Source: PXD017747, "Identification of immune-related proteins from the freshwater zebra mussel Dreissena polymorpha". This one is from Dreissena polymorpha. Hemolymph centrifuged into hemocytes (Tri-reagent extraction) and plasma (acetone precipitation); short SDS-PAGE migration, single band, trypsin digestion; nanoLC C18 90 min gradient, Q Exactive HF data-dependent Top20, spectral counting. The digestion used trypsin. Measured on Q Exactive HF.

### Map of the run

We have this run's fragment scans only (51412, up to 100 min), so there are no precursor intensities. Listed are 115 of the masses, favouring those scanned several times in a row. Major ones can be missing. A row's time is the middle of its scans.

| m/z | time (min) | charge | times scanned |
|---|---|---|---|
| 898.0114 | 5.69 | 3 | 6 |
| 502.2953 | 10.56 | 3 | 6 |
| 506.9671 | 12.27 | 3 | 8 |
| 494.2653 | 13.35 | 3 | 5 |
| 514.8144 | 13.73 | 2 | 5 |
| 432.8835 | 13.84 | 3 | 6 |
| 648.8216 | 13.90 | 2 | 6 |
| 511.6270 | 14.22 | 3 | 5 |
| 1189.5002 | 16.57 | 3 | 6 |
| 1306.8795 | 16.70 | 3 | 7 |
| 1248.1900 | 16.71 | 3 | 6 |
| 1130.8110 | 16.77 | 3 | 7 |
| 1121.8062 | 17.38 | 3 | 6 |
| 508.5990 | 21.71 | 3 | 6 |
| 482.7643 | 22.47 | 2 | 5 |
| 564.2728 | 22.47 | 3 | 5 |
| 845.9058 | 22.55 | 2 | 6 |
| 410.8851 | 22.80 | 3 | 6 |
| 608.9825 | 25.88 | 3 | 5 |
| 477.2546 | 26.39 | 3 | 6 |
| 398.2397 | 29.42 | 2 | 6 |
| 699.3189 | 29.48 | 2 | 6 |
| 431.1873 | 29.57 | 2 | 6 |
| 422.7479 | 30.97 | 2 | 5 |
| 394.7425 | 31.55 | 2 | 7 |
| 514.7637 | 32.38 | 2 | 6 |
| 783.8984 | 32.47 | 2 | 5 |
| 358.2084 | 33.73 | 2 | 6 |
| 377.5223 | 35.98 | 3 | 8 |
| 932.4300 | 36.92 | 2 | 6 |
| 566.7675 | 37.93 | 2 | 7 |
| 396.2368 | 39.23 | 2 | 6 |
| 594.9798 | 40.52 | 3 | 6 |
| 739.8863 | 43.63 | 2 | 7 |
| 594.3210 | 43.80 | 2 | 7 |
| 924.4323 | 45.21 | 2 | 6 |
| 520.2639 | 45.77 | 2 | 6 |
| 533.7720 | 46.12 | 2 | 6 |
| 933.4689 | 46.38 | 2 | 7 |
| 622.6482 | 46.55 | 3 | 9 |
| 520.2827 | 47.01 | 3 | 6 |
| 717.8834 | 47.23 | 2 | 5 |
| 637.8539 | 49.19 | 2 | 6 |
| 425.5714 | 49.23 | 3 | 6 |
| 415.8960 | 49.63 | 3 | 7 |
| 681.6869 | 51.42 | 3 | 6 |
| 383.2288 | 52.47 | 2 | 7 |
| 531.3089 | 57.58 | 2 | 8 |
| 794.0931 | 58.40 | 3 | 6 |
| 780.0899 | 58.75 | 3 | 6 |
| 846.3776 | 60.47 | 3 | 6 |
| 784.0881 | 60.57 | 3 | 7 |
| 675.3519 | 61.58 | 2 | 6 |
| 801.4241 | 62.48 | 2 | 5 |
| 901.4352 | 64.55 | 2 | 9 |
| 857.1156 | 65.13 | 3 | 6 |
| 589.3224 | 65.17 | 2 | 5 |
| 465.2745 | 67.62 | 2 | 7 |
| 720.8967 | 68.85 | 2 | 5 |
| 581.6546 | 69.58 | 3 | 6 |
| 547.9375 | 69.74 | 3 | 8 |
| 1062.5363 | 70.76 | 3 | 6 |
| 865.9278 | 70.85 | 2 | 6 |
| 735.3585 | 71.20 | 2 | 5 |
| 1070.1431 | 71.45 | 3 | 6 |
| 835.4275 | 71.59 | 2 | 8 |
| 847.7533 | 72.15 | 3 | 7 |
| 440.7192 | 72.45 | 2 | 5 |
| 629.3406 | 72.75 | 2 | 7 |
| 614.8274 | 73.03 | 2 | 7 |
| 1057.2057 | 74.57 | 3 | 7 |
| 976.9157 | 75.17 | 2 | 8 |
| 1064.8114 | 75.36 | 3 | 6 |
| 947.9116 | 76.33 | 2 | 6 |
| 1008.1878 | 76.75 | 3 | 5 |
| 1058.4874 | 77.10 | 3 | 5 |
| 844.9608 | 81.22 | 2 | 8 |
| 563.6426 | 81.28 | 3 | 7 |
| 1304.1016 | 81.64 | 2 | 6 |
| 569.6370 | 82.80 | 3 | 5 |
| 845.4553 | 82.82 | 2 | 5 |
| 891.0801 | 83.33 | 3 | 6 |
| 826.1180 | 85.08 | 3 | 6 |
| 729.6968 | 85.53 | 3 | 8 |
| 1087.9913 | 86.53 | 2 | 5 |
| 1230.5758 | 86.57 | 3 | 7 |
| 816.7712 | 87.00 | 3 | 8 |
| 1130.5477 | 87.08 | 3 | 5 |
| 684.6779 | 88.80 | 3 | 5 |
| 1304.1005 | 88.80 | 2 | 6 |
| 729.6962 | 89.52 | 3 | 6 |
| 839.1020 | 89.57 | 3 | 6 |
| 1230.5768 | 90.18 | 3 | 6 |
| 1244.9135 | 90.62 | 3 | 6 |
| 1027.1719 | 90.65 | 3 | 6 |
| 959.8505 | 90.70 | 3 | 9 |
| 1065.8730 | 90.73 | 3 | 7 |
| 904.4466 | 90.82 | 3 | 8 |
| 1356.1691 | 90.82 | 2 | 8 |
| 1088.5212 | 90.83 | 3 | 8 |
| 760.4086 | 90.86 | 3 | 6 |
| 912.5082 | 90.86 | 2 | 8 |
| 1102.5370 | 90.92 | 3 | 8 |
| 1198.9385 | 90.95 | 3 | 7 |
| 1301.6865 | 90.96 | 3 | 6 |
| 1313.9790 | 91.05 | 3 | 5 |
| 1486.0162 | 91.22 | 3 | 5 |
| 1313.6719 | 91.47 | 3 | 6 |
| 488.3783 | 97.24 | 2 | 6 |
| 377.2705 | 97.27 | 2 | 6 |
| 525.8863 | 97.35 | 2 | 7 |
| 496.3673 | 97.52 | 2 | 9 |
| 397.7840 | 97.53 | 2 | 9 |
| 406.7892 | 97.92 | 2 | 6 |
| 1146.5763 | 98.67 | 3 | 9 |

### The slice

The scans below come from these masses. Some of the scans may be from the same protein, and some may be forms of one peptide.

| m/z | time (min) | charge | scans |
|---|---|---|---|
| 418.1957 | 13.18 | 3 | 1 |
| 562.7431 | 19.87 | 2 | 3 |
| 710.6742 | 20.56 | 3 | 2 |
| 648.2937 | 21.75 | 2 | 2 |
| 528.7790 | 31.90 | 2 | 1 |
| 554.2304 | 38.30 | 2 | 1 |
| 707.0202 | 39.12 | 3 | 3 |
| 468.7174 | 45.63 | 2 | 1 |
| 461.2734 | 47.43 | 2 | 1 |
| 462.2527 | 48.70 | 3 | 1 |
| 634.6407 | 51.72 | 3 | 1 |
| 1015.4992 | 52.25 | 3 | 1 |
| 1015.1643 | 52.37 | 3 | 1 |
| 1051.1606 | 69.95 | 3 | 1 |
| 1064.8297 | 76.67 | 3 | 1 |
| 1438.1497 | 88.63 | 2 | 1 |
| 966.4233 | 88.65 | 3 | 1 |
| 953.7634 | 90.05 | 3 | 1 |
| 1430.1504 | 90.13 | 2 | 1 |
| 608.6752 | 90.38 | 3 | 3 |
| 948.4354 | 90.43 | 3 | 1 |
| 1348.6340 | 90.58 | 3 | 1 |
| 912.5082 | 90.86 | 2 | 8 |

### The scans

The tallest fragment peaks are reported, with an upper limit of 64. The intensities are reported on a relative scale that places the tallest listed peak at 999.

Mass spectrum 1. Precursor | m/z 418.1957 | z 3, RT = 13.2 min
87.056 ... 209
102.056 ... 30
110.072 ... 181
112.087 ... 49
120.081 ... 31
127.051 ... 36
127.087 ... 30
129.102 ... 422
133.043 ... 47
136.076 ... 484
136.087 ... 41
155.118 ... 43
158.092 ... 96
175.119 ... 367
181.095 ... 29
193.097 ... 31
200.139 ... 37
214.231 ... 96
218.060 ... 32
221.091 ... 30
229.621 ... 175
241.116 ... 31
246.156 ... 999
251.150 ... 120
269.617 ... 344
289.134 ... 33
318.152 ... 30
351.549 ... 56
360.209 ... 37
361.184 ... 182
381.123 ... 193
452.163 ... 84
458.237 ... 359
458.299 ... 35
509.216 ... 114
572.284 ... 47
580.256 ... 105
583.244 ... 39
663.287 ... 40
Identified fragments:
| m/z | ion |
|---|---|
| 87.056 | Imm-N |
| 112.087 | Imm-R-NH3 |
| 133.043 | Imm-C(cam) |
| 136.076 | Imm-Y |
| 158.092 | y1-NH3+ |
| 175.119 | y1+ |
| 181.095 | y3++ |
| 193.097 | GY-CO internal |
| 218.060 | C(cam)G internal |
| 221.091 | GY internal |
| 229.621 | y4++ |
| 246.156 | y2+ |
| 289.134 | b2+ |
| 361.184 | y3+ |
| 381.123 | C(cam)GY internal |
| 452.163 | C(cam)GYA internal |
| 458.237 | y4+ |
| 509.216 | b4+ |
| 572.284 | y5+ |
| 580.256 | b5+ |
| 663.287 | b6-H2O+ |
Best match: KC(cam)GYATNPDAR (99%)

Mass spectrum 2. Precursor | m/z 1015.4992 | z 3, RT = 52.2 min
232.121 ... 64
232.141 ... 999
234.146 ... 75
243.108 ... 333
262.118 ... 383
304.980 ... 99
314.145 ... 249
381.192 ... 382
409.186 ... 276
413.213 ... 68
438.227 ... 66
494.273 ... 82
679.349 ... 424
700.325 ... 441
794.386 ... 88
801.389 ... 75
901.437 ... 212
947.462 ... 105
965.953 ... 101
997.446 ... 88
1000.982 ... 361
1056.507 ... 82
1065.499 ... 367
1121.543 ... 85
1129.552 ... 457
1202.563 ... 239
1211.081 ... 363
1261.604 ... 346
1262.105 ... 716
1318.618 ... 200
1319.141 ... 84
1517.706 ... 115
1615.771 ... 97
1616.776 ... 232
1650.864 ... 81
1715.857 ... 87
Identified fragments:
| m/z | ion |
|---|---|
| 232.141 | y2+ |
| 262.118 | b3+ |
| 381.192 | a4+ |
| 409.186 | b4+ |
| 679.349 | y12++ |
| 794.386 | y7+ |
| 801.389 | y14++ |
| 901.437 | y16++ |
| 1000.982 | y18++ |
| 1056.507 | y19-H2O++ |
| 1065.499 | y19++ |
| 1129.552 | y20++ |
| 1202.563 | y21-NH3++ |
| 1211.081 | y21++ |
| 1261.604 | y22++ |
| 1262.105 | y22++ iso1 |
Best match: GFGFITYKEAQSIEDAQAHRPHNVDGR isolated at M+1 (90%)

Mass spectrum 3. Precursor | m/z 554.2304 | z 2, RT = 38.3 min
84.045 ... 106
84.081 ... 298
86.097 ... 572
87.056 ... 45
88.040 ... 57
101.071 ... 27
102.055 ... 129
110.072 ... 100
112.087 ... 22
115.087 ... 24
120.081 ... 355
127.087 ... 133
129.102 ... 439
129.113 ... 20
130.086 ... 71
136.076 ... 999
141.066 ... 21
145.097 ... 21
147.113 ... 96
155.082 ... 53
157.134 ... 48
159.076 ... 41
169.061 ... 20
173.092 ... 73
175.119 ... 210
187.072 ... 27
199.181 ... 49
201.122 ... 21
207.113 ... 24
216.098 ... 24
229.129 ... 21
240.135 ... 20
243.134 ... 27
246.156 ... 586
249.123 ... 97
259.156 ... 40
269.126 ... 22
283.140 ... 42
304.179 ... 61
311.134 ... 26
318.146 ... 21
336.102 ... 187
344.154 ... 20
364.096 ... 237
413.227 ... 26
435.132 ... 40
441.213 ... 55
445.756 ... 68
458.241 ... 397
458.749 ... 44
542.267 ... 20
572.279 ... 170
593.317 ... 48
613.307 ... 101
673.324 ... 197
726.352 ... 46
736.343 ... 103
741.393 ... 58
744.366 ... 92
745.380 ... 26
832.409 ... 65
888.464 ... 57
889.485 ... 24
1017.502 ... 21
Relative to scan 1, the neutral mass is about 145.12 Da lighter. Shared peaks include that scan's y1+, y2+, y4+ and y5+. Shifted by that mass: that scan's b4+ to 364.096 (b3+ here), b5+ to 435.132 (b4+ here).
Identified fragments:
| m/z | ion |
|---|---|
| 87.056 | Imm-N |
| 88.040 | Imm-D |
| 112.087 | Imm-R-NH3 |
| 129.113 | Imm-R |
| 136.076 | Imm-Y |
| 145.097 | AT-CO internal |
| 155.082 | AT-H2O internal |
| 159.076 | DA-CO internal |
| 173.092 | AT internal |
| 175.119 | y1+ |
| 187.072 | DA internal |
| 216.098 | TN internal |
| 229.129 | y2-NH3+ |
| 246.156 | y2+ |
| 336.102 | a3+ |
| 344.154 | y3-NH3+ |
| 364.096 | b3+ |
| 435.132 | b4+ |
| 441.213 | y4-NH3+ |
| 458.241 | y4+ |
| 572.279 | y5+ |
| 673.324 | y6+ |
| 726.352 | y7-H2O+ |
| 744.366 | y7+ |
Best match: C(pyrocam)GYATNPDAR (70%)

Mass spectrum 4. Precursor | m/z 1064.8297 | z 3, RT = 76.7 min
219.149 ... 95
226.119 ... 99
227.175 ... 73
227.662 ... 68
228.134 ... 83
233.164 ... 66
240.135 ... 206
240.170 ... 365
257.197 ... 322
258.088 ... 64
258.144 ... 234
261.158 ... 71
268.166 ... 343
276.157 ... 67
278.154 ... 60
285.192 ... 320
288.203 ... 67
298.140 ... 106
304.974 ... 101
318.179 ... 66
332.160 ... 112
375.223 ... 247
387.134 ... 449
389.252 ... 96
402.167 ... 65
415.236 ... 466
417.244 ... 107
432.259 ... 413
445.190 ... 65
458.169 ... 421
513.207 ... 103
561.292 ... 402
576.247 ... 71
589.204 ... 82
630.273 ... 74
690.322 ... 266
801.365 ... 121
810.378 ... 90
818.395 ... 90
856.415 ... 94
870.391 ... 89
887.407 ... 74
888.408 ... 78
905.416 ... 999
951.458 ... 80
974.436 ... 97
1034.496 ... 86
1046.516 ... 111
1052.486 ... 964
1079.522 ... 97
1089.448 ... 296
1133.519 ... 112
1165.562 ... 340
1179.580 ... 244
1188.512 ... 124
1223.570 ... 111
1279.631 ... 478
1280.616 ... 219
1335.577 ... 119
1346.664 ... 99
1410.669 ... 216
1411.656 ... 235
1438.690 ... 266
Identified fragments:
| m/z | ion |
|---|---|
| 228.134 | NL internal |
| 233.164 | LF-CO internal |
| 257.197 | a2+ |
| 258.144 | y2-H2O+ |
| 261.158 | LF internal |
| 268.166 | b2-NH3+ |
| 276.157 | y2+ |
| 285.192 | b2+ |
| 375.223 | y3+ |
| 415.236 | b3-NH3+ |
| 432.259 | b3+ |
| 561.292 | y5+ |
| 690.322 | y6+ |
| 801.365 | y7-NH3+ |
| 810.378 | b15++ |
| 818.395 | y7+ |
| 887.407 | y8-H2O+ |
| 888.408 | y8-NH3+ |
| 905.416 | y8+ |
| 1034.496 | y9-H2O+ |
| 1052.486 | y9+ |
| 1165.562 | y10+ |
| 1279.631 | y11+ |
| 1410.669 | y12+ |
Best match: K(carb)LFVGGVKDGDTEDDYMNLFSQEGEVEK (35%)

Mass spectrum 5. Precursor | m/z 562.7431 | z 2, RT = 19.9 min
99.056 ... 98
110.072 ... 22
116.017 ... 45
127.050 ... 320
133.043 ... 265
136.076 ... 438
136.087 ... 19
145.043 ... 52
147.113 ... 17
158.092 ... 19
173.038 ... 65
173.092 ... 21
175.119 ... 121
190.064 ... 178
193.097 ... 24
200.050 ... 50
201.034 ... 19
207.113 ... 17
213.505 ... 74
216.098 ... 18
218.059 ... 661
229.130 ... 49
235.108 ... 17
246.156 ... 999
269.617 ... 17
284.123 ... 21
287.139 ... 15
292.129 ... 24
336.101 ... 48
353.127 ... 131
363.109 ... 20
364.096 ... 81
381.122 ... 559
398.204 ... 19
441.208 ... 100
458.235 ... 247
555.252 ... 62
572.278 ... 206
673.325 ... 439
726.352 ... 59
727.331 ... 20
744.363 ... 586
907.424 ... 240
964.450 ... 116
Relative to scan 1, this peptide measures about 128.09 Da lighter. The peaks in common include scan 1's y1+, y2+, y4+ and y5+. Shifted by that mass: scan 1's b4+ to 381.122 (b3+ here).
Identified fragments:
| m/z | ion |
|---|---|
| 133.043 | a1+ |
| 136.076 | Imm-Y |
| 158.092 | y1-NH3+ |
| 173.092 | AT internal |
| 175.119 | y1+ |
| 190.064 | a2+ |
| 200.050 | b2-H2O+ |
| 207.113 | YA-CO internal |
| 216.098 | TN internal |
| 218.059 | b2+ |
| 229.130 | y2-NH3+ |
| 235.108 | YA internal |
| 246.156 | y2+ |
| 284.123 | PDA internal |
| 292.129 | GYA internal |
| 353.127 | a3+ |
| 363.109 | b3-H2O+ |
| 381.122 | b3+ |
| 441.208 | y4-NH3+ |
| 458.235 | y4+ |
| 555.252 | y5-NH3+ |
| 572.278 | y5+ |
| 673.325 | y6+ |
| 726.352 | y7-H2O+ |
| 727.331 | y7-NH3+ |
| 744.363 | y7+ |
| 907.424 | y8+ |
| 964.450 | y9+ |
Best match: C(cam)GYATNPDAR (99%)

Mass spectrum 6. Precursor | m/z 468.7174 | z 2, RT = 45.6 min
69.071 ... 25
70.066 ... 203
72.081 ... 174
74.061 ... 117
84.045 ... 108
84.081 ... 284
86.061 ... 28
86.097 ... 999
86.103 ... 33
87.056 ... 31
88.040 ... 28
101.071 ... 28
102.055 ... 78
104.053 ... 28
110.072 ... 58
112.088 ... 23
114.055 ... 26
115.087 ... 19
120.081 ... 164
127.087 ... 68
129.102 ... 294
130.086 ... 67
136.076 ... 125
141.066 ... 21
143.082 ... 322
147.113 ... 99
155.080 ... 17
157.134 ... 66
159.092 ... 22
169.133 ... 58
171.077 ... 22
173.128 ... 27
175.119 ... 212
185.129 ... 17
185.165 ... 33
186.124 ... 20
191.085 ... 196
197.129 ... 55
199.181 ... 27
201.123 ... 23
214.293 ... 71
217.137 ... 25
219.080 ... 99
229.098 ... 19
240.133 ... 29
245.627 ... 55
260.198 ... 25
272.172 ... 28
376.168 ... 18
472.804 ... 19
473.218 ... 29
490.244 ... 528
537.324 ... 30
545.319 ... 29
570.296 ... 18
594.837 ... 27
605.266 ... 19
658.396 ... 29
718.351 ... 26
Identified fragments:
| m/z | ion |
|---|---|
| 70.066 | Imm-P |
| 86.097 | Imm-L/I |
| 88.040 | Imm-D |
| 104.053 | Imm-M |
| 112.088 | Imm-R-NH3 |
| 175.119 | y1+ |
| 191.085 | a2+ |
| 219.080 | b2+ |
| 229.098 | PM internal |
| 245.627 | y4++ |
| 376.168 | y3-NH3+ |
| 473.218 | y4-NH3+ |
| 490.244 | y4+ |
| 605.266 | y5+ |
| 718.351 | y6+ |
Best match: SMIDPMSR (90%)

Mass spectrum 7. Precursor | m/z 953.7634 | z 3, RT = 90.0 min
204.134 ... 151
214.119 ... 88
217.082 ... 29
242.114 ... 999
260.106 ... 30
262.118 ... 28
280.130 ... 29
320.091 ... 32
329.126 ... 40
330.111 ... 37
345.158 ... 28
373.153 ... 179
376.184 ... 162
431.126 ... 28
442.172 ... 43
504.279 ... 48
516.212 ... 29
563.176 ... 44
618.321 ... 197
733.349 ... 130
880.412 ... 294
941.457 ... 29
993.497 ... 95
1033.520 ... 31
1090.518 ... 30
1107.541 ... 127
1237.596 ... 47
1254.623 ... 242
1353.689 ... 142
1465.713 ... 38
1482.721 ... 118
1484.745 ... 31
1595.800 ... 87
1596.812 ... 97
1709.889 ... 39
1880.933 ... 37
Identified fragments:
| m/z | ion |
|---|---|
| 204.134 | y2+ |
| 214.119 | a2+ |
| 217.082 | SE internal |
| 242.114 | b2+ |
| 260.106 | QM internal |
| 262.118 | FN internal |
| 320.091 | M(ox)GD internal |
| 345.158 | a3+ |
| 373.153 | b3+ |
| 376.184 | y4+ |
| 442.172 | b4-H2O+ |
| 504.279 | y5+ |
| 618.321 | y6+ |
| 733.349 | y7+ |
| 880.412 | y8+ |
| 993.497 | y9+ |
| 1090.518 | y10-NH3+ |
| 1107.541 | y10+ |
| 1237.596 | y11-NH3+ |
| 1254.623 | y11+ |
| 1353.689 | y12+ |
| 1465.713 | y13-NH3+ |
| 1482.721 | y13+ |
| 1595.800 | y14+ |
| 1596.812 | y14+ iso1 |
| 1880.933 | y17+ |
Best match: (ac)-AQMSEDQM(ox)GDILEVFNLFDNKGDGK (98%)

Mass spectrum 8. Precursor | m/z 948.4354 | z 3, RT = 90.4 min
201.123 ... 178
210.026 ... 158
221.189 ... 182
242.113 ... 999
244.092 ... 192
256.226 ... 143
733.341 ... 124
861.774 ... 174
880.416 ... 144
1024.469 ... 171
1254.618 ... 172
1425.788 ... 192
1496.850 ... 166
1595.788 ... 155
Against scan 7, the neutral mass is about 15.98 Da lighter. The peaks in common include scan 7's b2+, y7+, y8+, y11+ and y14+.
Identified fragments:
| m/z | ion |
|---|---|
| 242.113 | b2+ |
| 244.092 | DQ internal |
| 733.341 | y7+ |
| 880.416 | y8+ |
| 1254.618 | y11+ |
| 1595.788 | y14+ |
Best match: (ac)-AQMSEDQMGDILEVFNLFDNKGDGK (60%)

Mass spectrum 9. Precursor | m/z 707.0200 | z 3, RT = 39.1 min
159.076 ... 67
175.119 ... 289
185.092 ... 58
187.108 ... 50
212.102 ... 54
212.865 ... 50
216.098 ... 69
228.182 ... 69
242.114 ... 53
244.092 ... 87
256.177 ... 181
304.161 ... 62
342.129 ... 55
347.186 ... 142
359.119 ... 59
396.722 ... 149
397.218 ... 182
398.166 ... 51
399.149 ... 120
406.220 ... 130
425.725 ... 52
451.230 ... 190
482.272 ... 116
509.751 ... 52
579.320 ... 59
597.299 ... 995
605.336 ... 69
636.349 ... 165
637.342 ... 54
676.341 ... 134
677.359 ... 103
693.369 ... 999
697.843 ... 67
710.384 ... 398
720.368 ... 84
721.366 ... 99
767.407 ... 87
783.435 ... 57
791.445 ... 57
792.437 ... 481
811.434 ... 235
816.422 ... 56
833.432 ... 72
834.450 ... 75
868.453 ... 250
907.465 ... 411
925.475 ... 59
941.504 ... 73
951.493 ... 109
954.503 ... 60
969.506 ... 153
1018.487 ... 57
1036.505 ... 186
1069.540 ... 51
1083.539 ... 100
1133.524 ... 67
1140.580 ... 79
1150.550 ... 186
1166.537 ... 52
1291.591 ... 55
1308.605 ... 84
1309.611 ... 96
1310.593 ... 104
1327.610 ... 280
Identified fragments:
| m/z | ion |
|---|---|
| 159.076 | TG internal |
| 175.119 | y1+ |
| 216.098 | TN internal |
| 228.182 | a2+ |
| 244.092 | NE internal |
| 256.177 | b2+ |
| 304.161 | y2+ |
| 342.129 | PED internal |
| 347.186 | y6++ |
| 359.119 | NED internal |
| 396.722 | y7++ |
| 397.218 | b7-H2O++ |
| 406.220 | b7++ |
| 425.725 | b8-H2O++ |
| 451.230 | y3+ |
| 482.272 | b4+ |
| 509.751 | y9-H2O++ |
| 579.320 | y4+ |
| 597.299 | b5+ |
| 636.349 | y5+ |
| 676.341 | y6-NH3+ |
| 693.369 | y6+ |
| 710.384 | b6+ |
| 783.435 | a7+ |
| 792.437 | y7+ |
| 811.434 | b7+ |
| 868.453 | b8+ |
| 907.465 | y8+ |
| 941.504 | a9+ |
| 951.493 | b9-H2O+ |
| 969.506 | b9+ |
| 1018.487 | y9-H2O+ |
| 1036.505 | y9+ |
| 1083.539 | b10+ |
| 1133.524 | y10-NH3+ |
| 1150.550 | y10+ |
| 1291.591 | y12-NH3+ |
| 1309.611 | b12-H2O+ |
| 1310.593 | b12-NH3+ |
| 1327.610 | b12+ |
Best match: RVPEDITGTNEDVGGKFER (99%)

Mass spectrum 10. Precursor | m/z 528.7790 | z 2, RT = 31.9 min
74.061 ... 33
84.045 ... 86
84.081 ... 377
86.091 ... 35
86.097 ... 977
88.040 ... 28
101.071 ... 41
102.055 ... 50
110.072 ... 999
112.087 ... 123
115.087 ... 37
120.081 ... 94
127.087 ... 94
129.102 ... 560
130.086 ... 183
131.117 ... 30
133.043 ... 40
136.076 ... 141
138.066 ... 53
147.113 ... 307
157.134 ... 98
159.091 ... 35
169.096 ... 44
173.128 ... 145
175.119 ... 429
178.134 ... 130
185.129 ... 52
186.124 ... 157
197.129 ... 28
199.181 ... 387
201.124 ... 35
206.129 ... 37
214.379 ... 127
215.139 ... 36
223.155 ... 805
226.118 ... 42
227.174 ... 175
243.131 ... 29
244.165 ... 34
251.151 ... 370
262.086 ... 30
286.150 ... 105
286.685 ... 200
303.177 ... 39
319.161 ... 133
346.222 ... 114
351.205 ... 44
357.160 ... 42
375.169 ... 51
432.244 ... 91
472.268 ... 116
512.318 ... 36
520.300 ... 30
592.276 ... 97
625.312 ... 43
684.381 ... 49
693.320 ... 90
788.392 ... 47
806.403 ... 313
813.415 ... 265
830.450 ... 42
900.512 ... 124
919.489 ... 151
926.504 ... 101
Identified fragments:
| m/z | ion |
|---|---|
| 74.061 | Imm-T |
| 84.081 | Imm-K-NH3 |
| 86.097 | Imm-L/I |
| 88.040 | Imm-D |
| 110.072 | Imm-H |
| 129.102 | y1-H2O+ |
| 130.086 | y1-NH3+ |
| 133.043 | Imm-C(cam) |
| 147.113 | y1+ |
| 197.129 | LT-H2O internal |
| 199.181 | IL-CO internal |
| 215.139 | LT internal |
| 223.155 | a2+ |
| 227.174 | IL internal |
| 251.151 | b2+ |
| 262.086 | TC(cam) internal |
| 319.161 | y3+ |
| 346.222 | b3-H2O+ |
| 357.160 | LTC(cam)-H2O internal |
| 375.169 | LTC(cam) internal |
| 432.244 | y4+ |
| 592.276 | y5+ |
| 625.312 | b5+ |
| 693.320 | y6+ |
| 788.392 | y7-H2O+ |
| 806.403 | y7+ |
| 919.489 | y8+ |
Best match: HILTC(cam)LGDK (99%)

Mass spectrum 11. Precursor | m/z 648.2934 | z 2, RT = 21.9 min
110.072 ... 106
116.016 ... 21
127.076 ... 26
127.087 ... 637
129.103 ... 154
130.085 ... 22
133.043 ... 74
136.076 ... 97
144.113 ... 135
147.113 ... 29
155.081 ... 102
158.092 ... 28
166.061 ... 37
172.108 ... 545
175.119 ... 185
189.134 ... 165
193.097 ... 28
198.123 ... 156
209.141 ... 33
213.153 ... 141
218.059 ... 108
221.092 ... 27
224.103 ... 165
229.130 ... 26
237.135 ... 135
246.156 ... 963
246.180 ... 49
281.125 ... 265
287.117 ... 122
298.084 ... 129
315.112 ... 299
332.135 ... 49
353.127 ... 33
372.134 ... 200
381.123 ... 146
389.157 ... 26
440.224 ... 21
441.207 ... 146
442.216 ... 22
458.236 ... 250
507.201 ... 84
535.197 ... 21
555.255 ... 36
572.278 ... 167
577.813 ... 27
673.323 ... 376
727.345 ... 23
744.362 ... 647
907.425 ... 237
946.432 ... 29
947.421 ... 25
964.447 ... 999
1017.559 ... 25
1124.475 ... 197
Compared with scan 1, this peptide measures about 43.01 Da heavier. Recurring here: that scan's y1+, y2+, y4+ and y5+. Shifted by that mass: that scan's b2+ to 332.135.
Identified fragments:
| m/z | ion |
|---|---|
| 133.043 | Imm-C(cam) |
| 136.076 | Imm-Y |
| 144.113 | a1+ |
| 158.092 | y1-NH3+ |
| 172.108 | b1+ |
| 175.119 | y1+ |
| 193.097 | GY-CO internal |
| 218.059 | C(cam)G internal |
| 221.092 | GY internal |
| 229.130 | y2-NH3+ |
| 246.156 | y2+ |
| 315.112 | b2-NH3+ |
| 332.135 | b2+ |
| 372.134 | b3-NH3+ |
| 381.123 | C(cam)GY internal |
| 389.157 | b3+ |
| 440.224 | y4-H2O+ |
| 441.207 | y4-NH3+ |
| 458.236 | y4+ |
| 535.197 | b4-NH3+ |
| 555.255 | y5-NH3+ |
| 572.278 | y5+ |
| 673.323 | y6+ |
| 744.362 | y7+ |
| 907.425 | y8+ |
| 946.432 | y9-H2O+ |
| 947.421 | y9-NH3+ |
| 964.447 | y9+ |
| 1124.475 | y10+ |
Best match: (carb)-KC(cam)GYATNPDAR (55%); alternatively K(carb)C(cam)GYATNPDAR (35%)

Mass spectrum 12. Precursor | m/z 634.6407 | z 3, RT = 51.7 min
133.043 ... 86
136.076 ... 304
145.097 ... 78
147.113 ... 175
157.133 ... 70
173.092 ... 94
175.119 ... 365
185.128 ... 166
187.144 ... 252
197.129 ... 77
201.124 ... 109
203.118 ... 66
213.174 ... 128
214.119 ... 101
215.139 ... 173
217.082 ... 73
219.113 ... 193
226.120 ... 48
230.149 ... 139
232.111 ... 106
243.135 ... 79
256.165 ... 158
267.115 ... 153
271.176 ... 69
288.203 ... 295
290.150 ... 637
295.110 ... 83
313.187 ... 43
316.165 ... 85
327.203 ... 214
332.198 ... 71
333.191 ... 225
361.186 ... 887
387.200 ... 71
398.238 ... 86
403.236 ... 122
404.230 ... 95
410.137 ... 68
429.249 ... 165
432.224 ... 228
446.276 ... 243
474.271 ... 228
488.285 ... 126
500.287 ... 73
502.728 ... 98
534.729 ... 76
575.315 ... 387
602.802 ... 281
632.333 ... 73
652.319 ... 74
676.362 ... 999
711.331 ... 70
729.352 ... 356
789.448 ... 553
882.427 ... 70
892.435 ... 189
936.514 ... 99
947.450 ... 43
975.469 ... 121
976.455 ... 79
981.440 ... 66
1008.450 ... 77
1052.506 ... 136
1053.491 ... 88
Identified fragments:
| m/z | ion |
|---|---|
| 175.119 | y1+ |
| 267.115 | a2+ |
| 271.176 | y2-NH3+ |
| 288.203 | y2+ |
| 295.110 | b2+ |
| 410.137 | b3+ |
| 432.224 | NGFI internal |
| 488.285 | y4+ |
| 575.315 | y5+ |
| 676.362 | y6+ |
| 789.448 | y7+ |
| 936.514 | y8+ |
Best match: M(ox)FDKEQNGFITSAELR (99%)

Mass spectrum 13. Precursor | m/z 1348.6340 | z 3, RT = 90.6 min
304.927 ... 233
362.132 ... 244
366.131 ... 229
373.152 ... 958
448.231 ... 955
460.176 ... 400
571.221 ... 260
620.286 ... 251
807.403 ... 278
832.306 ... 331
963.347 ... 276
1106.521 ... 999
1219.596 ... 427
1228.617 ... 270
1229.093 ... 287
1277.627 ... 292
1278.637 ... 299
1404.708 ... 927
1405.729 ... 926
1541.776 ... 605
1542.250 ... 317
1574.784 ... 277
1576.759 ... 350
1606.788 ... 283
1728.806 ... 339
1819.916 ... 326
Identified fragments:
| m/z | ion |
|---|---|
| 373.152 | b3+ |
| 448.231 | y3+ |
| 460.176 | b4+ |
| 571.221 | b5-H2O+ |
| 620.286 | y5+ |
| 832.306 | b7+ |
| 963.347 | b8+ |
| 1106.521 | y10+ |
| 1219.596 | y11+ |
| 1277.627 | y23++ |
| 1404.708 | y13+ |
| 1576.759 | y15+ |
| 1606.788 | y29++ |
Best match: (ac)-AQMSEDQMGDILEVFNLFDNKGDGKISASQLGDC(cam)LR (90%)

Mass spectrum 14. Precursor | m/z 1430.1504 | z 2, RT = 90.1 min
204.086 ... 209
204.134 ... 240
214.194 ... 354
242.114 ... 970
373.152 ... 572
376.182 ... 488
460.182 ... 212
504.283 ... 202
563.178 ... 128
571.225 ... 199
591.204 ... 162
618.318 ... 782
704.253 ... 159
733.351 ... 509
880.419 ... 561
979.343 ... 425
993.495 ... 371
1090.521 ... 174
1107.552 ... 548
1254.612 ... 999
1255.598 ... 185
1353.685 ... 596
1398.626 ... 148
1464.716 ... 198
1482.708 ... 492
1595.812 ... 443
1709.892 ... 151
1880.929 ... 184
The same neutral mass as scan 7, in a different charge state and at about the same time. The peaks in common include scan 7's y8+, y9+, y10+, y11+, y12+, y13+, y14+ and y17+.
Identified fragments:
| m/z | ion |
|---|---|
| 204.134 | y2+ |
| 242.114 | b2+ |
| 373.152 | b3+ |
| 376.182 | y4+ |
| 460.182 | b4+ |
| 504.283 | y5+ |
| 571.225 | b5-H2O+ |
| 618.318 | y6+ |
| 704.253 | b6+ |
| 733.351 | y7+ |
| 880.419 | y8+ |
| 979.343 | b8+ |
| 993.495 | y9+ |
| 1090.521 | y10-NH3+ |
| 1107.552 | y10+ |
| 1254.612 | y11+ |
| 1353.685 | y12+ |
| 1464.716 | y13-H2O+ |
| 1482.708 | y13+ |
| 1595.812 | y14+ |
| 1880.929 | y17+ |
Best match: (ac)-AQMSEDQM(ox)GDILEVFNLFDNKGDGK (99%)

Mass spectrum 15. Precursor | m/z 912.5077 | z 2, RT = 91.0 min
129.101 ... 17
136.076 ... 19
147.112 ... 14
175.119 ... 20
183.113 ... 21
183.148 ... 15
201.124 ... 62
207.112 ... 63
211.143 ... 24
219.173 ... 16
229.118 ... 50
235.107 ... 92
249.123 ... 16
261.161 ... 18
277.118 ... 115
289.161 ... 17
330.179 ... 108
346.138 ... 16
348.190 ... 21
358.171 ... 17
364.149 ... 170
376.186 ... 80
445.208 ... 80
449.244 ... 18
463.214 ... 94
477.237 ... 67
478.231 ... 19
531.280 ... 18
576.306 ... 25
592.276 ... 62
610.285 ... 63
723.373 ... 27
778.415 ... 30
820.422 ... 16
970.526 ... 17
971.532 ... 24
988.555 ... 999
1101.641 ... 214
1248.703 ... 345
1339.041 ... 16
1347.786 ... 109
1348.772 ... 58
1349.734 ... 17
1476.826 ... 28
Identified fragments:
| m/z | ion |
|---|---|
| 175.119 | y1+ |
| 183.113 | b2-H2O+ |
| 183.148 | LP-CO internal |
| 201.124 | b2+ |
| 207.112 | SF-CO internal |
| 211.143 | LP internal |
| 229.118 | EV internal |
| 235.107 | SF internal |
| 249.123 | FE-CO internal |
| 261.161 | FL internal |
| 277.118 | FE internal |
| 289.161 | y2+ |
| 330.179 | b3-H2O+ |
| 346.138 | SFE-H2O internal |
| 348.190 | b3+ |
| 364.149 | SFE internal |
| 376.186 | FEV internal |
| 477.237 | b4+ |
| 576.306 | b5+ |
| 723.373 | b6+ |
| 778.415 | y6+ |
| 971.532 | y8-NH3+ |
| 988.555 | y8+ |
| 1101.641 | y9+ |
| 1248.703 | y10+ |
| 1347.786 | y11+ |
| 1476.826 | y12+ |
Best match: ISFEVFLPIFQTINR (99%)

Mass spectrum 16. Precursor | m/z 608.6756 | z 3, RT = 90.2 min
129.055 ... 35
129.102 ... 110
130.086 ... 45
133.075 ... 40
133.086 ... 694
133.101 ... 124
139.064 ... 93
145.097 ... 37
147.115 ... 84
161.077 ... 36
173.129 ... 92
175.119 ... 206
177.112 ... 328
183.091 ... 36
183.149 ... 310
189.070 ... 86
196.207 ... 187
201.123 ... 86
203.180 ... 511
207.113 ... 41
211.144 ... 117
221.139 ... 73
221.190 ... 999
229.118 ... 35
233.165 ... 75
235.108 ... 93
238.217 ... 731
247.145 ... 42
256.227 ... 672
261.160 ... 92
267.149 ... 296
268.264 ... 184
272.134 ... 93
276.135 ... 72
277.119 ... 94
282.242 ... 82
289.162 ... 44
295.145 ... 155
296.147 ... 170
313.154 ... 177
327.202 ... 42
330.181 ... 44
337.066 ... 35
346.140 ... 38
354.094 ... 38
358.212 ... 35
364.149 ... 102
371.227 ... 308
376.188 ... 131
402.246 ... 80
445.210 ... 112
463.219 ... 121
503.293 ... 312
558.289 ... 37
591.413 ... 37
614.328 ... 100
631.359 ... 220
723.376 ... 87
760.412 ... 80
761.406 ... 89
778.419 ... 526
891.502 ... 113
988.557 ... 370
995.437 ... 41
Same neutral mass as scan 15, in a different charge state. Shared peaks include that scan's b2+, b6+, y1+, y2+, y6+ and y8+.
Identified fragments:
| m/z | ion |
|---|---|
| 173.129 | a2+ |
| 175.119 | y1+ |
| 201.123 | b2+ |
| 272.134 | y2-NH3+ |
| 289.162 | y2+ |
| 330.181 | b3-H2O+ |
| 346.140 | SFE-H2O internal |
| 358.212 | FLP internal |
| 364.149 | SFE internal |
| 376.188 | FEV internal |
| 402.246 | y3+ |
| 463.219 | SFEV internal |
| 503.293 | y4+ |
| 558.289 | b5-H2O+ |
| 614.328 | y5-NH3+ |
| 723.376 | b6+ |
| 760.412 | y6-H2O+ |
| 778.419 | y6+ |
| 891.502 | y7+ |
| 988.557 | y8+ |
Best match: ISFEVFLPIFQTINR (99%)

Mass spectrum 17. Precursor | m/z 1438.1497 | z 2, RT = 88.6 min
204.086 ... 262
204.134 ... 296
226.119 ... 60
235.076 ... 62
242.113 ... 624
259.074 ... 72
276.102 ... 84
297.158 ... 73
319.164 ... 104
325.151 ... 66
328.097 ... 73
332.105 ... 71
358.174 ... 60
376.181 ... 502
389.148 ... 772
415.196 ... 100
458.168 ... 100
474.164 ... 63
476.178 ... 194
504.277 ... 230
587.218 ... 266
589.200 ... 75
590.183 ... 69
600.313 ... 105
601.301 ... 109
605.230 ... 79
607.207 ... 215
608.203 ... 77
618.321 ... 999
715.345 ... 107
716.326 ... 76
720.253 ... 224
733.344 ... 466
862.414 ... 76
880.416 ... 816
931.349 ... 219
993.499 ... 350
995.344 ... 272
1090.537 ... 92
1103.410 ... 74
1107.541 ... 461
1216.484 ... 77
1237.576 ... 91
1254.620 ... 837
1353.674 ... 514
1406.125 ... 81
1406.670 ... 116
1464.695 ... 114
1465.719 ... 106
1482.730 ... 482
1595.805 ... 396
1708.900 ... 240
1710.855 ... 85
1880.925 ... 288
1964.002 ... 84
Relative to scan 14, the neutral mass is about 16.00 Da heavier. Recurring here: that scan's y8+, y9+, y10+, y11+, y12+, y13+, y14+ and y17+. Moved by the same mass: scan 14's b3+ to 389.148, b4+ to 476.178, b6+ to 720.253, b8+ to 995.344.
Identified fragments:
| m/z | ion |
|---|---|
| 204.134 | y2+ |
| 235.076 | M(ox)S internal |
| 242.113 | b2+ |
| 276.102 | QM(ox) internal |
| 319.164 | y3+ |
| 325.151 | b3-CH4SO+ |
| 358.174 | y4-H2O+ |
| 376.181 | y4+ |
| 389.148 | b3+ |
| 415.196 | DNKG internal |
| 458.168 | b4-H2O+ |
| 476.178 | b4+ |
| 504.277 | y5+ |
| 587.218 | b5-H2O+ |
| 600.313 | y6-H2O+ |
| 601.301 | y6-NH3+ |
| 605.230 | b5+ |
| 618.321 | y6+ |
| 715.345 | y7-H2O+ |
| 716.326 | y7-NH3+ |
| 720.253 | b6+ |
| 733.344 | y7+ |
| 862.414 | y8-H2O+ |
| 880.416 | y8+ |
| 931.349 | b8-CH4SO+ |
| 993.499 | y9+ |
| 995.344 | b8+ |
| 1090.537 | y10-NH3+ |
| 1107.541 | y10+ |
| 1216.484 | b11-CH4SO+ |
| 1237.576 | y11-NH3+ |
| 1254.620 | y11+ |
| 1353.674 | y12+ |
| 1464.695 | y13-H2O+ |
| 1465.719 | y13-NH3+ |
| 1482.730 | y13+ |
| 1595.805 | y14+ |
| 1708.900 | y15+ |
| 1880.925 | y17+ |
Best match: (ac)-AQM(ox)SEDQM(ox)GDILEVFNLFDNKGDGK (90%)

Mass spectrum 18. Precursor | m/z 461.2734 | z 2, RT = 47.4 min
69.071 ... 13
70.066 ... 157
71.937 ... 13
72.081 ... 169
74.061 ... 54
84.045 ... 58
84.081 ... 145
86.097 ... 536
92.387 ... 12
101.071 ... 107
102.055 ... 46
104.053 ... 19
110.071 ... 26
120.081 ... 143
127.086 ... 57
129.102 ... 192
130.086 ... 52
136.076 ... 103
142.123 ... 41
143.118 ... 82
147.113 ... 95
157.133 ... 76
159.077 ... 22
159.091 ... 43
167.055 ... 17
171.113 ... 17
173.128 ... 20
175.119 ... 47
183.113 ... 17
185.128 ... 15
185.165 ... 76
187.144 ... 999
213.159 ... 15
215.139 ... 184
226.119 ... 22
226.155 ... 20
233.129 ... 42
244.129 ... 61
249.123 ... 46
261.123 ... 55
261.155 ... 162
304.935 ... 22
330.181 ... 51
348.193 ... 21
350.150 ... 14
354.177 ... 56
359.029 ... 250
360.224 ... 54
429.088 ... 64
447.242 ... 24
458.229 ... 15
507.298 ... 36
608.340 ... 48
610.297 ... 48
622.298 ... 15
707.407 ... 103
Identified fragments:
| m/z | ion |
|---|---|
| 72.081 | Imm-V |
| 74.061 | a1+ |
| 84.081 | Imm-K-NH3 |
| 86.097 | Imm-L/I |
| 120.081 | Imm-F |
| 129.102 | y1-H2O+ |
| 130.086 | y1-NH3+ |
| 147.113 | y1+ |
| 185.165 | LV-CO internal |
| 187.144 | a2+ |
| 213.159 | LV internal |
| 215.139 | b2+ |
| 244.129 | y2-NH3+ |
| 249.123 | TF internal |
| 261.155 | y2+ |
| 330.181 | VTF-H2O internal |
| 348.193 | VTF internal |
| 360.224 | y3+ |
| 507.298 | y4+ |
| 608.340 | y5+ |
| 707.407 | y6+ |
Best match: TLVTFVNK (99%)

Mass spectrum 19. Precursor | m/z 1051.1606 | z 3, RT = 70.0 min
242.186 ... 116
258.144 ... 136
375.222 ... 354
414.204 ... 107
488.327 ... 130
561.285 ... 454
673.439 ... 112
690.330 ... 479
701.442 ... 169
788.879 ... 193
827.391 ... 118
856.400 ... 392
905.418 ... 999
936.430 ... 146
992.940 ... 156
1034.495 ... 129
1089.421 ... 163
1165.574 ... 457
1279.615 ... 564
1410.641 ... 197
Identified fragments:
| m/z | ion |
|---|---|
| 242.186 | b2+ |
| 258.144 | y2-H2O+ |
| 375.222 | y3+ |
| 488.327 | b4+ |
| 561.285 | y5+ |
| 673.439 | a7+ |
| 690.330 | y6+ |
| 701.442 | b7+ |
| 788.879 | b15++ |
| 905.418 | y8+ |
| 992.940 | b18++ |
| 1034.495 | y9-H2O+ |
| 1165.574 | y10+ |
| 1279.615 | y11+ |
| 1410.641 | y12+ |
Best match: KLFVGGVKDGDTEDDYMNLFSQEGEVEK isolated at M+2 (90%)

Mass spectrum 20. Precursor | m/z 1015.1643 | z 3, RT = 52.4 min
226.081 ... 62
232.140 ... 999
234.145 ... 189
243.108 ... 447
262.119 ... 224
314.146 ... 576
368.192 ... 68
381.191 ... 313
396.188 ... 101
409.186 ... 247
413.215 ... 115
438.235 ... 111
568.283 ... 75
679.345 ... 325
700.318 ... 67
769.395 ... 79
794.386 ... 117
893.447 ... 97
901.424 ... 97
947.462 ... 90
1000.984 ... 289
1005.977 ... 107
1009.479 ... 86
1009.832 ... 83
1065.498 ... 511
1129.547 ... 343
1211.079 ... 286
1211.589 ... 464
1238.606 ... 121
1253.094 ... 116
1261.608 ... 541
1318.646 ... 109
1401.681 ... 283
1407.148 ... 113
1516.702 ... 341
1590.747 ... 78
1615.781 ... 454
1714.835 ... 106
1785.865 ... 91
Identified fragments:
| m/z | ion |
|---|---|
| 232.140 | y2+ |
| 262.119 | b3+ |
| 381.191 | a4+ |
| 409.186 | b4+ |
| 679.345 | y12++ |
| 794.386 | y7+ |
| 901.424 | y16++ |
| 1000.984 | y18++ |
| 1009.479 | precursor-NH3+++ |
| 1065.498 | y19++ |
| 1129.547 | y20++ |
| 1211.079 | y21++ |
| 1211.589 | y21++ iso1 |
| 1253.094 | y22-NH3++ |
| 1261.608 | y22++ |
| 1714.835 | y15+ |
Best match: GFGFITYKEAQSIEDAQAHRPHNVDGR (90%)

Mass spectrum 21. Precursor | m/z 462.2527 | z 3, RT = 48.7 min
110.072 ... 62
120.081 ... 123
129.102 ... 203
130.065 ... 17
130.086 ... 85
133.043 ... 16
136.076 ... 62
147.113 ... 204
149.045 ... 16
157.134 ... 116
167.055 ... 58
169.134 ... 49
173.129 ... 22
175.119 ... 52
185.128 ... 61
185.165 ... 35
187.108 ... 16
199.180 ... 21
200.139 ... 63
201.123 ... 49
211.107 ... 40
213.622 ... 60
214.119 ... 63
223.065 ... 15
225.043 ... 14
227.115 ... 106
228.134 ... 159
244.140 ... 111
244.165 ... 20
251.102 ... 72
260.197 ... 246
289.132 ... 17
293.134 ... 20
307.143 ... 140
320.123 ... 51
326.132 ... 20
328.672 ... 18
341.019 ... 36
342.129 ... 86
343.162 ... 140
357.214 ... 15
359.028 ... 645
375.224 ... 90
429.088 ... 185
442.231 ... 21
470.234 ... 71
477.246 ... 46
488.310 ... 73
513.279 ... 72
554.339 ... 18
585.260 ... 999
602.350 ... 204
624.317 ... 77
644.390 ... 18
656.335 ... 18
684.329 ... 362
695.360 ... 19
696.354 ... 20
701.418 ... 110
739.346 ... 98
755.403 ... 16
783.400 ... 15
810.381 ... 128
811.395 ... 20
Identified fragments:
| m/z | ion |
|---|---|
| 129.102 | y1-H2O+ |
| 130.086 | y1-NH3+ |
| 147.113 | y1+ |
| 200.139 | NL-CO internal |
| 214.119 | VN internal |
| 227.115 | b2-NH3+ |
| 228.134 | NL internal |
| 244.140 | b2+ |
| 260.197 | y2+ |
| 293.134 | b5++ |
| 342.129 | PED internal |
| 343.162 | NLD internal |
| 357.214 | y3-H2O+ |
| 375.224 | y3+ |
| 442.231 | VNLD internal |
| 470.234 | b4+ |
| 488.310 | y4+ |
| 585.260 | b5+ |
| 602.350 | y5+ |
| 656.335 | a6+ |
| 684.329 | b6+ |
| 701.418 | y6+ |
| 755.403 | a7+ |
| 783.400 | b7+ |
Best match: SRPEDVVNLDLK (99%)

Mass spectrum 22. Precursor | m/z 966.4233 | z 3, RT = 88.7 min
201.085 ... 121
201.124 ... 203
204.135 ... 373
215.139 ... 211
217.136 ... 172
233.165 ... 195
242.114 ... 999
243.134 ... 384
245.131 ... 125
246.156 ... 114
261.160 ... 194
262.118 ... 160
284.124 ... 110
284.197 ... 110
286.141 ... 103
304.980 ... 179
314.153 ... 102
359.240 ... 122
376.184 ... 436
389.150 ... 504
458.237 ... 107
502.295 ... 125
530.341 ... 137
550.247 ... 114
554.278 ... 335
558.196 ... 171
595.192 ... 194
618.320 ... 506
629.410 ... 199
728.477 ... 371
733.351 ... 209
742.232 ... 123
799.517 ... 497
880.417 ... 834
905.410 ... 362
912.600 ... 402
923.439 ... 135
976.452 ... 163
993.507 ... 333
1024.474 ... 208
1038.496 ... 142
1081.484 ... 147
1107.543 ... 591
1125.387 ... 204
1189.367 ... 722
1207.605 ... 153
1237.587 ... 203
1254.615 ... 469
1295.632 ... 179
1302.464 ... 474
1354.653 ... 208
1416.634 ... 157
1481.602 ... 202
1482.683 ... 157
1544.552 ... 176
Identified fragments:
| m/z | ion |
|---|---|
| 204.135 | y2+ |
| 286.141 | GDI internal |
| 376.184 | y4+ |
| 554.278 | y10++ |
| 618.320 | y6+ |
| 733.351 | y7+ |
| 880.417 | y8+ |
| 993.507 | y9+ |
| 1107.543 | y10+ |
| 1189.367 | b10+ |
| 1237.587 | y11-NH3+ |
| 1254.615 | y11+ |
| 1302.464 | b11+ |
| 1544.552 | b13+ |
Best match: AQM(ox)S(ph)EDQMGDILEVFNLFDNKGDGK (45%); alternatively AQMS(ph)EDQM(ox)GDILEVFNLFDNKGDGK (30%)

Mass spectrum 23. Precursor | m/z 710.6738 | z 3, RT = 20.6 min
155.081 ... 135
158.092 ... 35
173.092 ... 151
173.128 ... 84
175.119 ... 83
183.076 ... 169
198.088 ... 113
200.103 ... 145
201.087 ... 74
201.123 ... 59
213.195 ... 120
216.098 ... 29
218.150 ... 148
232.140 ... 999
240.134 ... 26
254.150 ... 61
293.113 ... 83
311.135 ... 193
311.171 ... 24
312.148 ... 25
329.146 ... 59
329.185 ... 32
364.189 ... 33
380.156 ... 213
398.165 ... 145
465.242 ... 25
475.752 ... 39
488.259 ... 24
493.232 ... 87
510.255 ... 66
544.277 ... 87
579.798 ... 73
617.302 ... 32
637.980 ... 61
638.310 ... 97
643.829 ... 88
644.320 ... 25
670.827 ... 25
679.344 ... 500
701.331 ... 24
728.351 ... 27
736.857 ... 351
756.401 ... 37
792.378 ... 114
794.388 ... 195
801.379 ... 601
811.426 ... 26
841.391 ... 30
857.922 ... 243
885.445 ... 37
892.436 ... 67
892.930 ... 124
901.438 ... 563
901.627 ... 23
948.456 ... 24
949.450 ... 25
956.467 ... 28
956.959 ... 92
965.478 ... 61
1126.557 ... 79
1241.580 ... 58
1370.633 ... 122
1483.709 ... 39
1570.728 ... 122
Against scan 20, the neutral mass is about 913.47 Da lighter. Recurring here: scan 20's y2+, y7+, y12++ and y16++.
Identified fragments:
| m/z | ion |
|---|---|
| 158.092 | y1-NH3+ |
| 173.092 | a2+ |
| 173.128 | SI-CO internal |
| 175.119 | y1+ |
| 183.076 | b2-H2O+ |
| 198.088 | QS-H2O internal |
| 200.103 | AQ internal |
| 201.087 | b2+ |
| 201.123 | SI internal |
| 216.098 | QS internal |
| 232.140 | y2+ |
| 311.135 | b3-H2O+ |
| 329.146 | b3+ |
| 398.165 | b4-H2O+ |
| 475.752 | y8++ |
| 544.277 | y9++ |
| 579.798 | y10++ |
| 643.829 | y11++ |
| 670.827 | y12-NH3++ |
| 679.344 | y12++ |
| 728.351 | y13-NH3++ |
| 736.857 | y13++ |
| 792.378 | y14-H2O++ |
| 794.388 | y7+ |
| 801.379 | y14++ |
| 857.922 | y15++ |
| 892.436 | b16++ |
| 892.930 | y16-NH3++ |
| 901.438 | y16++ |
| 956.467 | y17-H2O++ |
| 956.959 | y17-NH3++ |
| 965.478 | y17++ |
| 1570.728 | b14+ |
Best match: EAQSIEDAQAHRPHNVDGR (99%)

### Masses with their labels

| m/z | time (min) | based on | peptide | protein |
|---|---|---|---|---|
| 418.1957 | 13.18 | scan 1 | KC(cam)GYATNPDAR | EF-hand domain-containing protein (A0A9D4BQB1) |
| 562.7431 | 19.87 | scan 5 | C(cam)GYATNPDAR | EF-hand domain-containing protein (A0A9D4BQB1) |
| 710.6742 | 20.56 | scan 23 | EAQSIEDAQAHRPHNVDGR | RRM domain-containing protein (A0A9D4J5B4) |
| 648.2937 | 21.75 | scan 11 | (carb)-KC(cam)GYATNPDAR (site uncertain) | EF-hand domain-containing protein (A0A9D4BQB1) |
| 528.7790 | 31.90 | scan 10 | HILTC(cam)LGDK | EF-hand domain-containing protein (A0A9D4BQB1) |
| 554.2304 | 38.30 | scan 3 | C(pyrocam)GYATNPDAR (uncertain) | EF-hand domain-containing protein (A0A9D4BQB1), if the peptide is right |
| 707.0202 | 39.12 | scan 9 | RVPEDITGTNEDVGGKFER | Calponin-homology (CH) domain-containing protein (A0A9D4HWR1) |
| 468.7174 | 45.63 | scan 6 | SMIDPMSR | Calponin-homology (CH) domain-containing protein (A0A9D4HWR1) |
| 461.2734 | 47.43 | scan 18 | TLVTFVNK | Calponin-homology (CH) domain-containing protein (A0A9D4HWR1) |
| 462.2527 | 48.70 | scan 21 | SRPEDVVNLDLK | Calponin-homology (CH) domain-containing protein (A0A9D4HWR1) |
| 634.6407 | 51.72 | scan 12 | M(ox)FDKEQNGFITSAELR | EF-hand domain-containing protein (A0A9D4BQB1) |
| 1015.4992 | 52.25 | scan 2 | GFGFITYKEAQSIEDAQAHRPHNVDGR isolated at M+1 | RRM domain-containing protein (A0A9D4J5B4) |
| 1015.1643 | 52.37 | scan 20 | GFGFITYKEAQSIEDAQAHRPHNVDGR | RRM domain-containing protein (A0A9D4J5B4) |
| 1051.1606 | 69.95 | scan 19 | KLFVGGVKDGDTEDDYMNLFSQEGEVEK isolated at M+2 | RRM domain-containing protein (A0A9D4J5B4) |
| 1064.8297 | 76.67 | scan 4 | K(carb)LFVGGVKDGDTEDDYMNLFSQEGEVEK (only a guess) | RRM domain-containing protein (A0A9D4J5B4), if the peptide is right |
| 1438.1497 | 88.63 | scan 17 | (ac)-AQM(ox)SEDQM(ox)GDILEVFNLFDNKGDGK | EF-hand domain-containing protein (A0A9D4BQB1) |
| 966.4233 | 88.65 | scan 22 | AQM(ox)S(ph)EDQMGDILEVFNLFDNKGDGK (only a guess) | EF-hand domain-containing protein (A0A9D4BQB1), if the peptide is right |
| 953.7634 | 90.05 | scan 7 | (ac)-AQMSEDQM(ox)GDILEVFNLFDNKGDGK | EF-hand domain-containing protein (A0A9D4BQB1) |
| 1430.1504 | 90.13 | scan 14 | (ac)-AQMSEDQM(ox)GDILEVFNLFDNKGDGK | EF-hand domain-containing protein (A0A9D4BQB1) |
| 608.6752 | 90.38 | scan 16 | ISFEVFLPIFQTINR | EF-hand domain-containing protein (A0A9D4BQB1) |
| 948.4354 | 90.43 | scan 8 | (ac)-AQMSEDQMGDILEVFNLFDNKGDGK (uncertain) | EF-hand domain-containing protein (A0A9D4BQB1), if the peptide is right |
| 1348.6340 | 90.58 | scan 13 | (ac)-AQMSEDQMGDILEVFNLFDNKGDGKISASQLGDC(cam)LR | EF-hand domain-containing protein (A0A9D4BQB1) |
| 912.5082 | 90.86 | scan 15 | ISFEVFLPIFQTINR | EF-hand domain-containing protein (A0A9D4BQB1) |

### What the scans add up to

- Scans 1, 5, 7, 10, 11, 12, 13, 14, 15, 16 and 17: 7 peptides of EF-hand domain-containing protein (DPMN_078217, A0A9D4BQB1). These scans cover residues 2-37, 50-75 and 91-115 of its 147 residues. Scans 3, 8 and 22 may belong here too.
- Scans 2, 19, 20 and 23: 3 peptides of RRM domain-containing protein (DPMN_153994, A0A9D4J5B4). These scans cover residues 57-83 and 107-134 of its 201 residues. Scan 4 may belong here too.
- Scans 6, 9, 18 and 21: 4 peptides of Calponin-homology (CH) domain-containing protein (DPMN_042204, A0A9D4HWR1). These scans cover residues 73-80, 224-242, 262-269 and 339-350 of its 369 residues.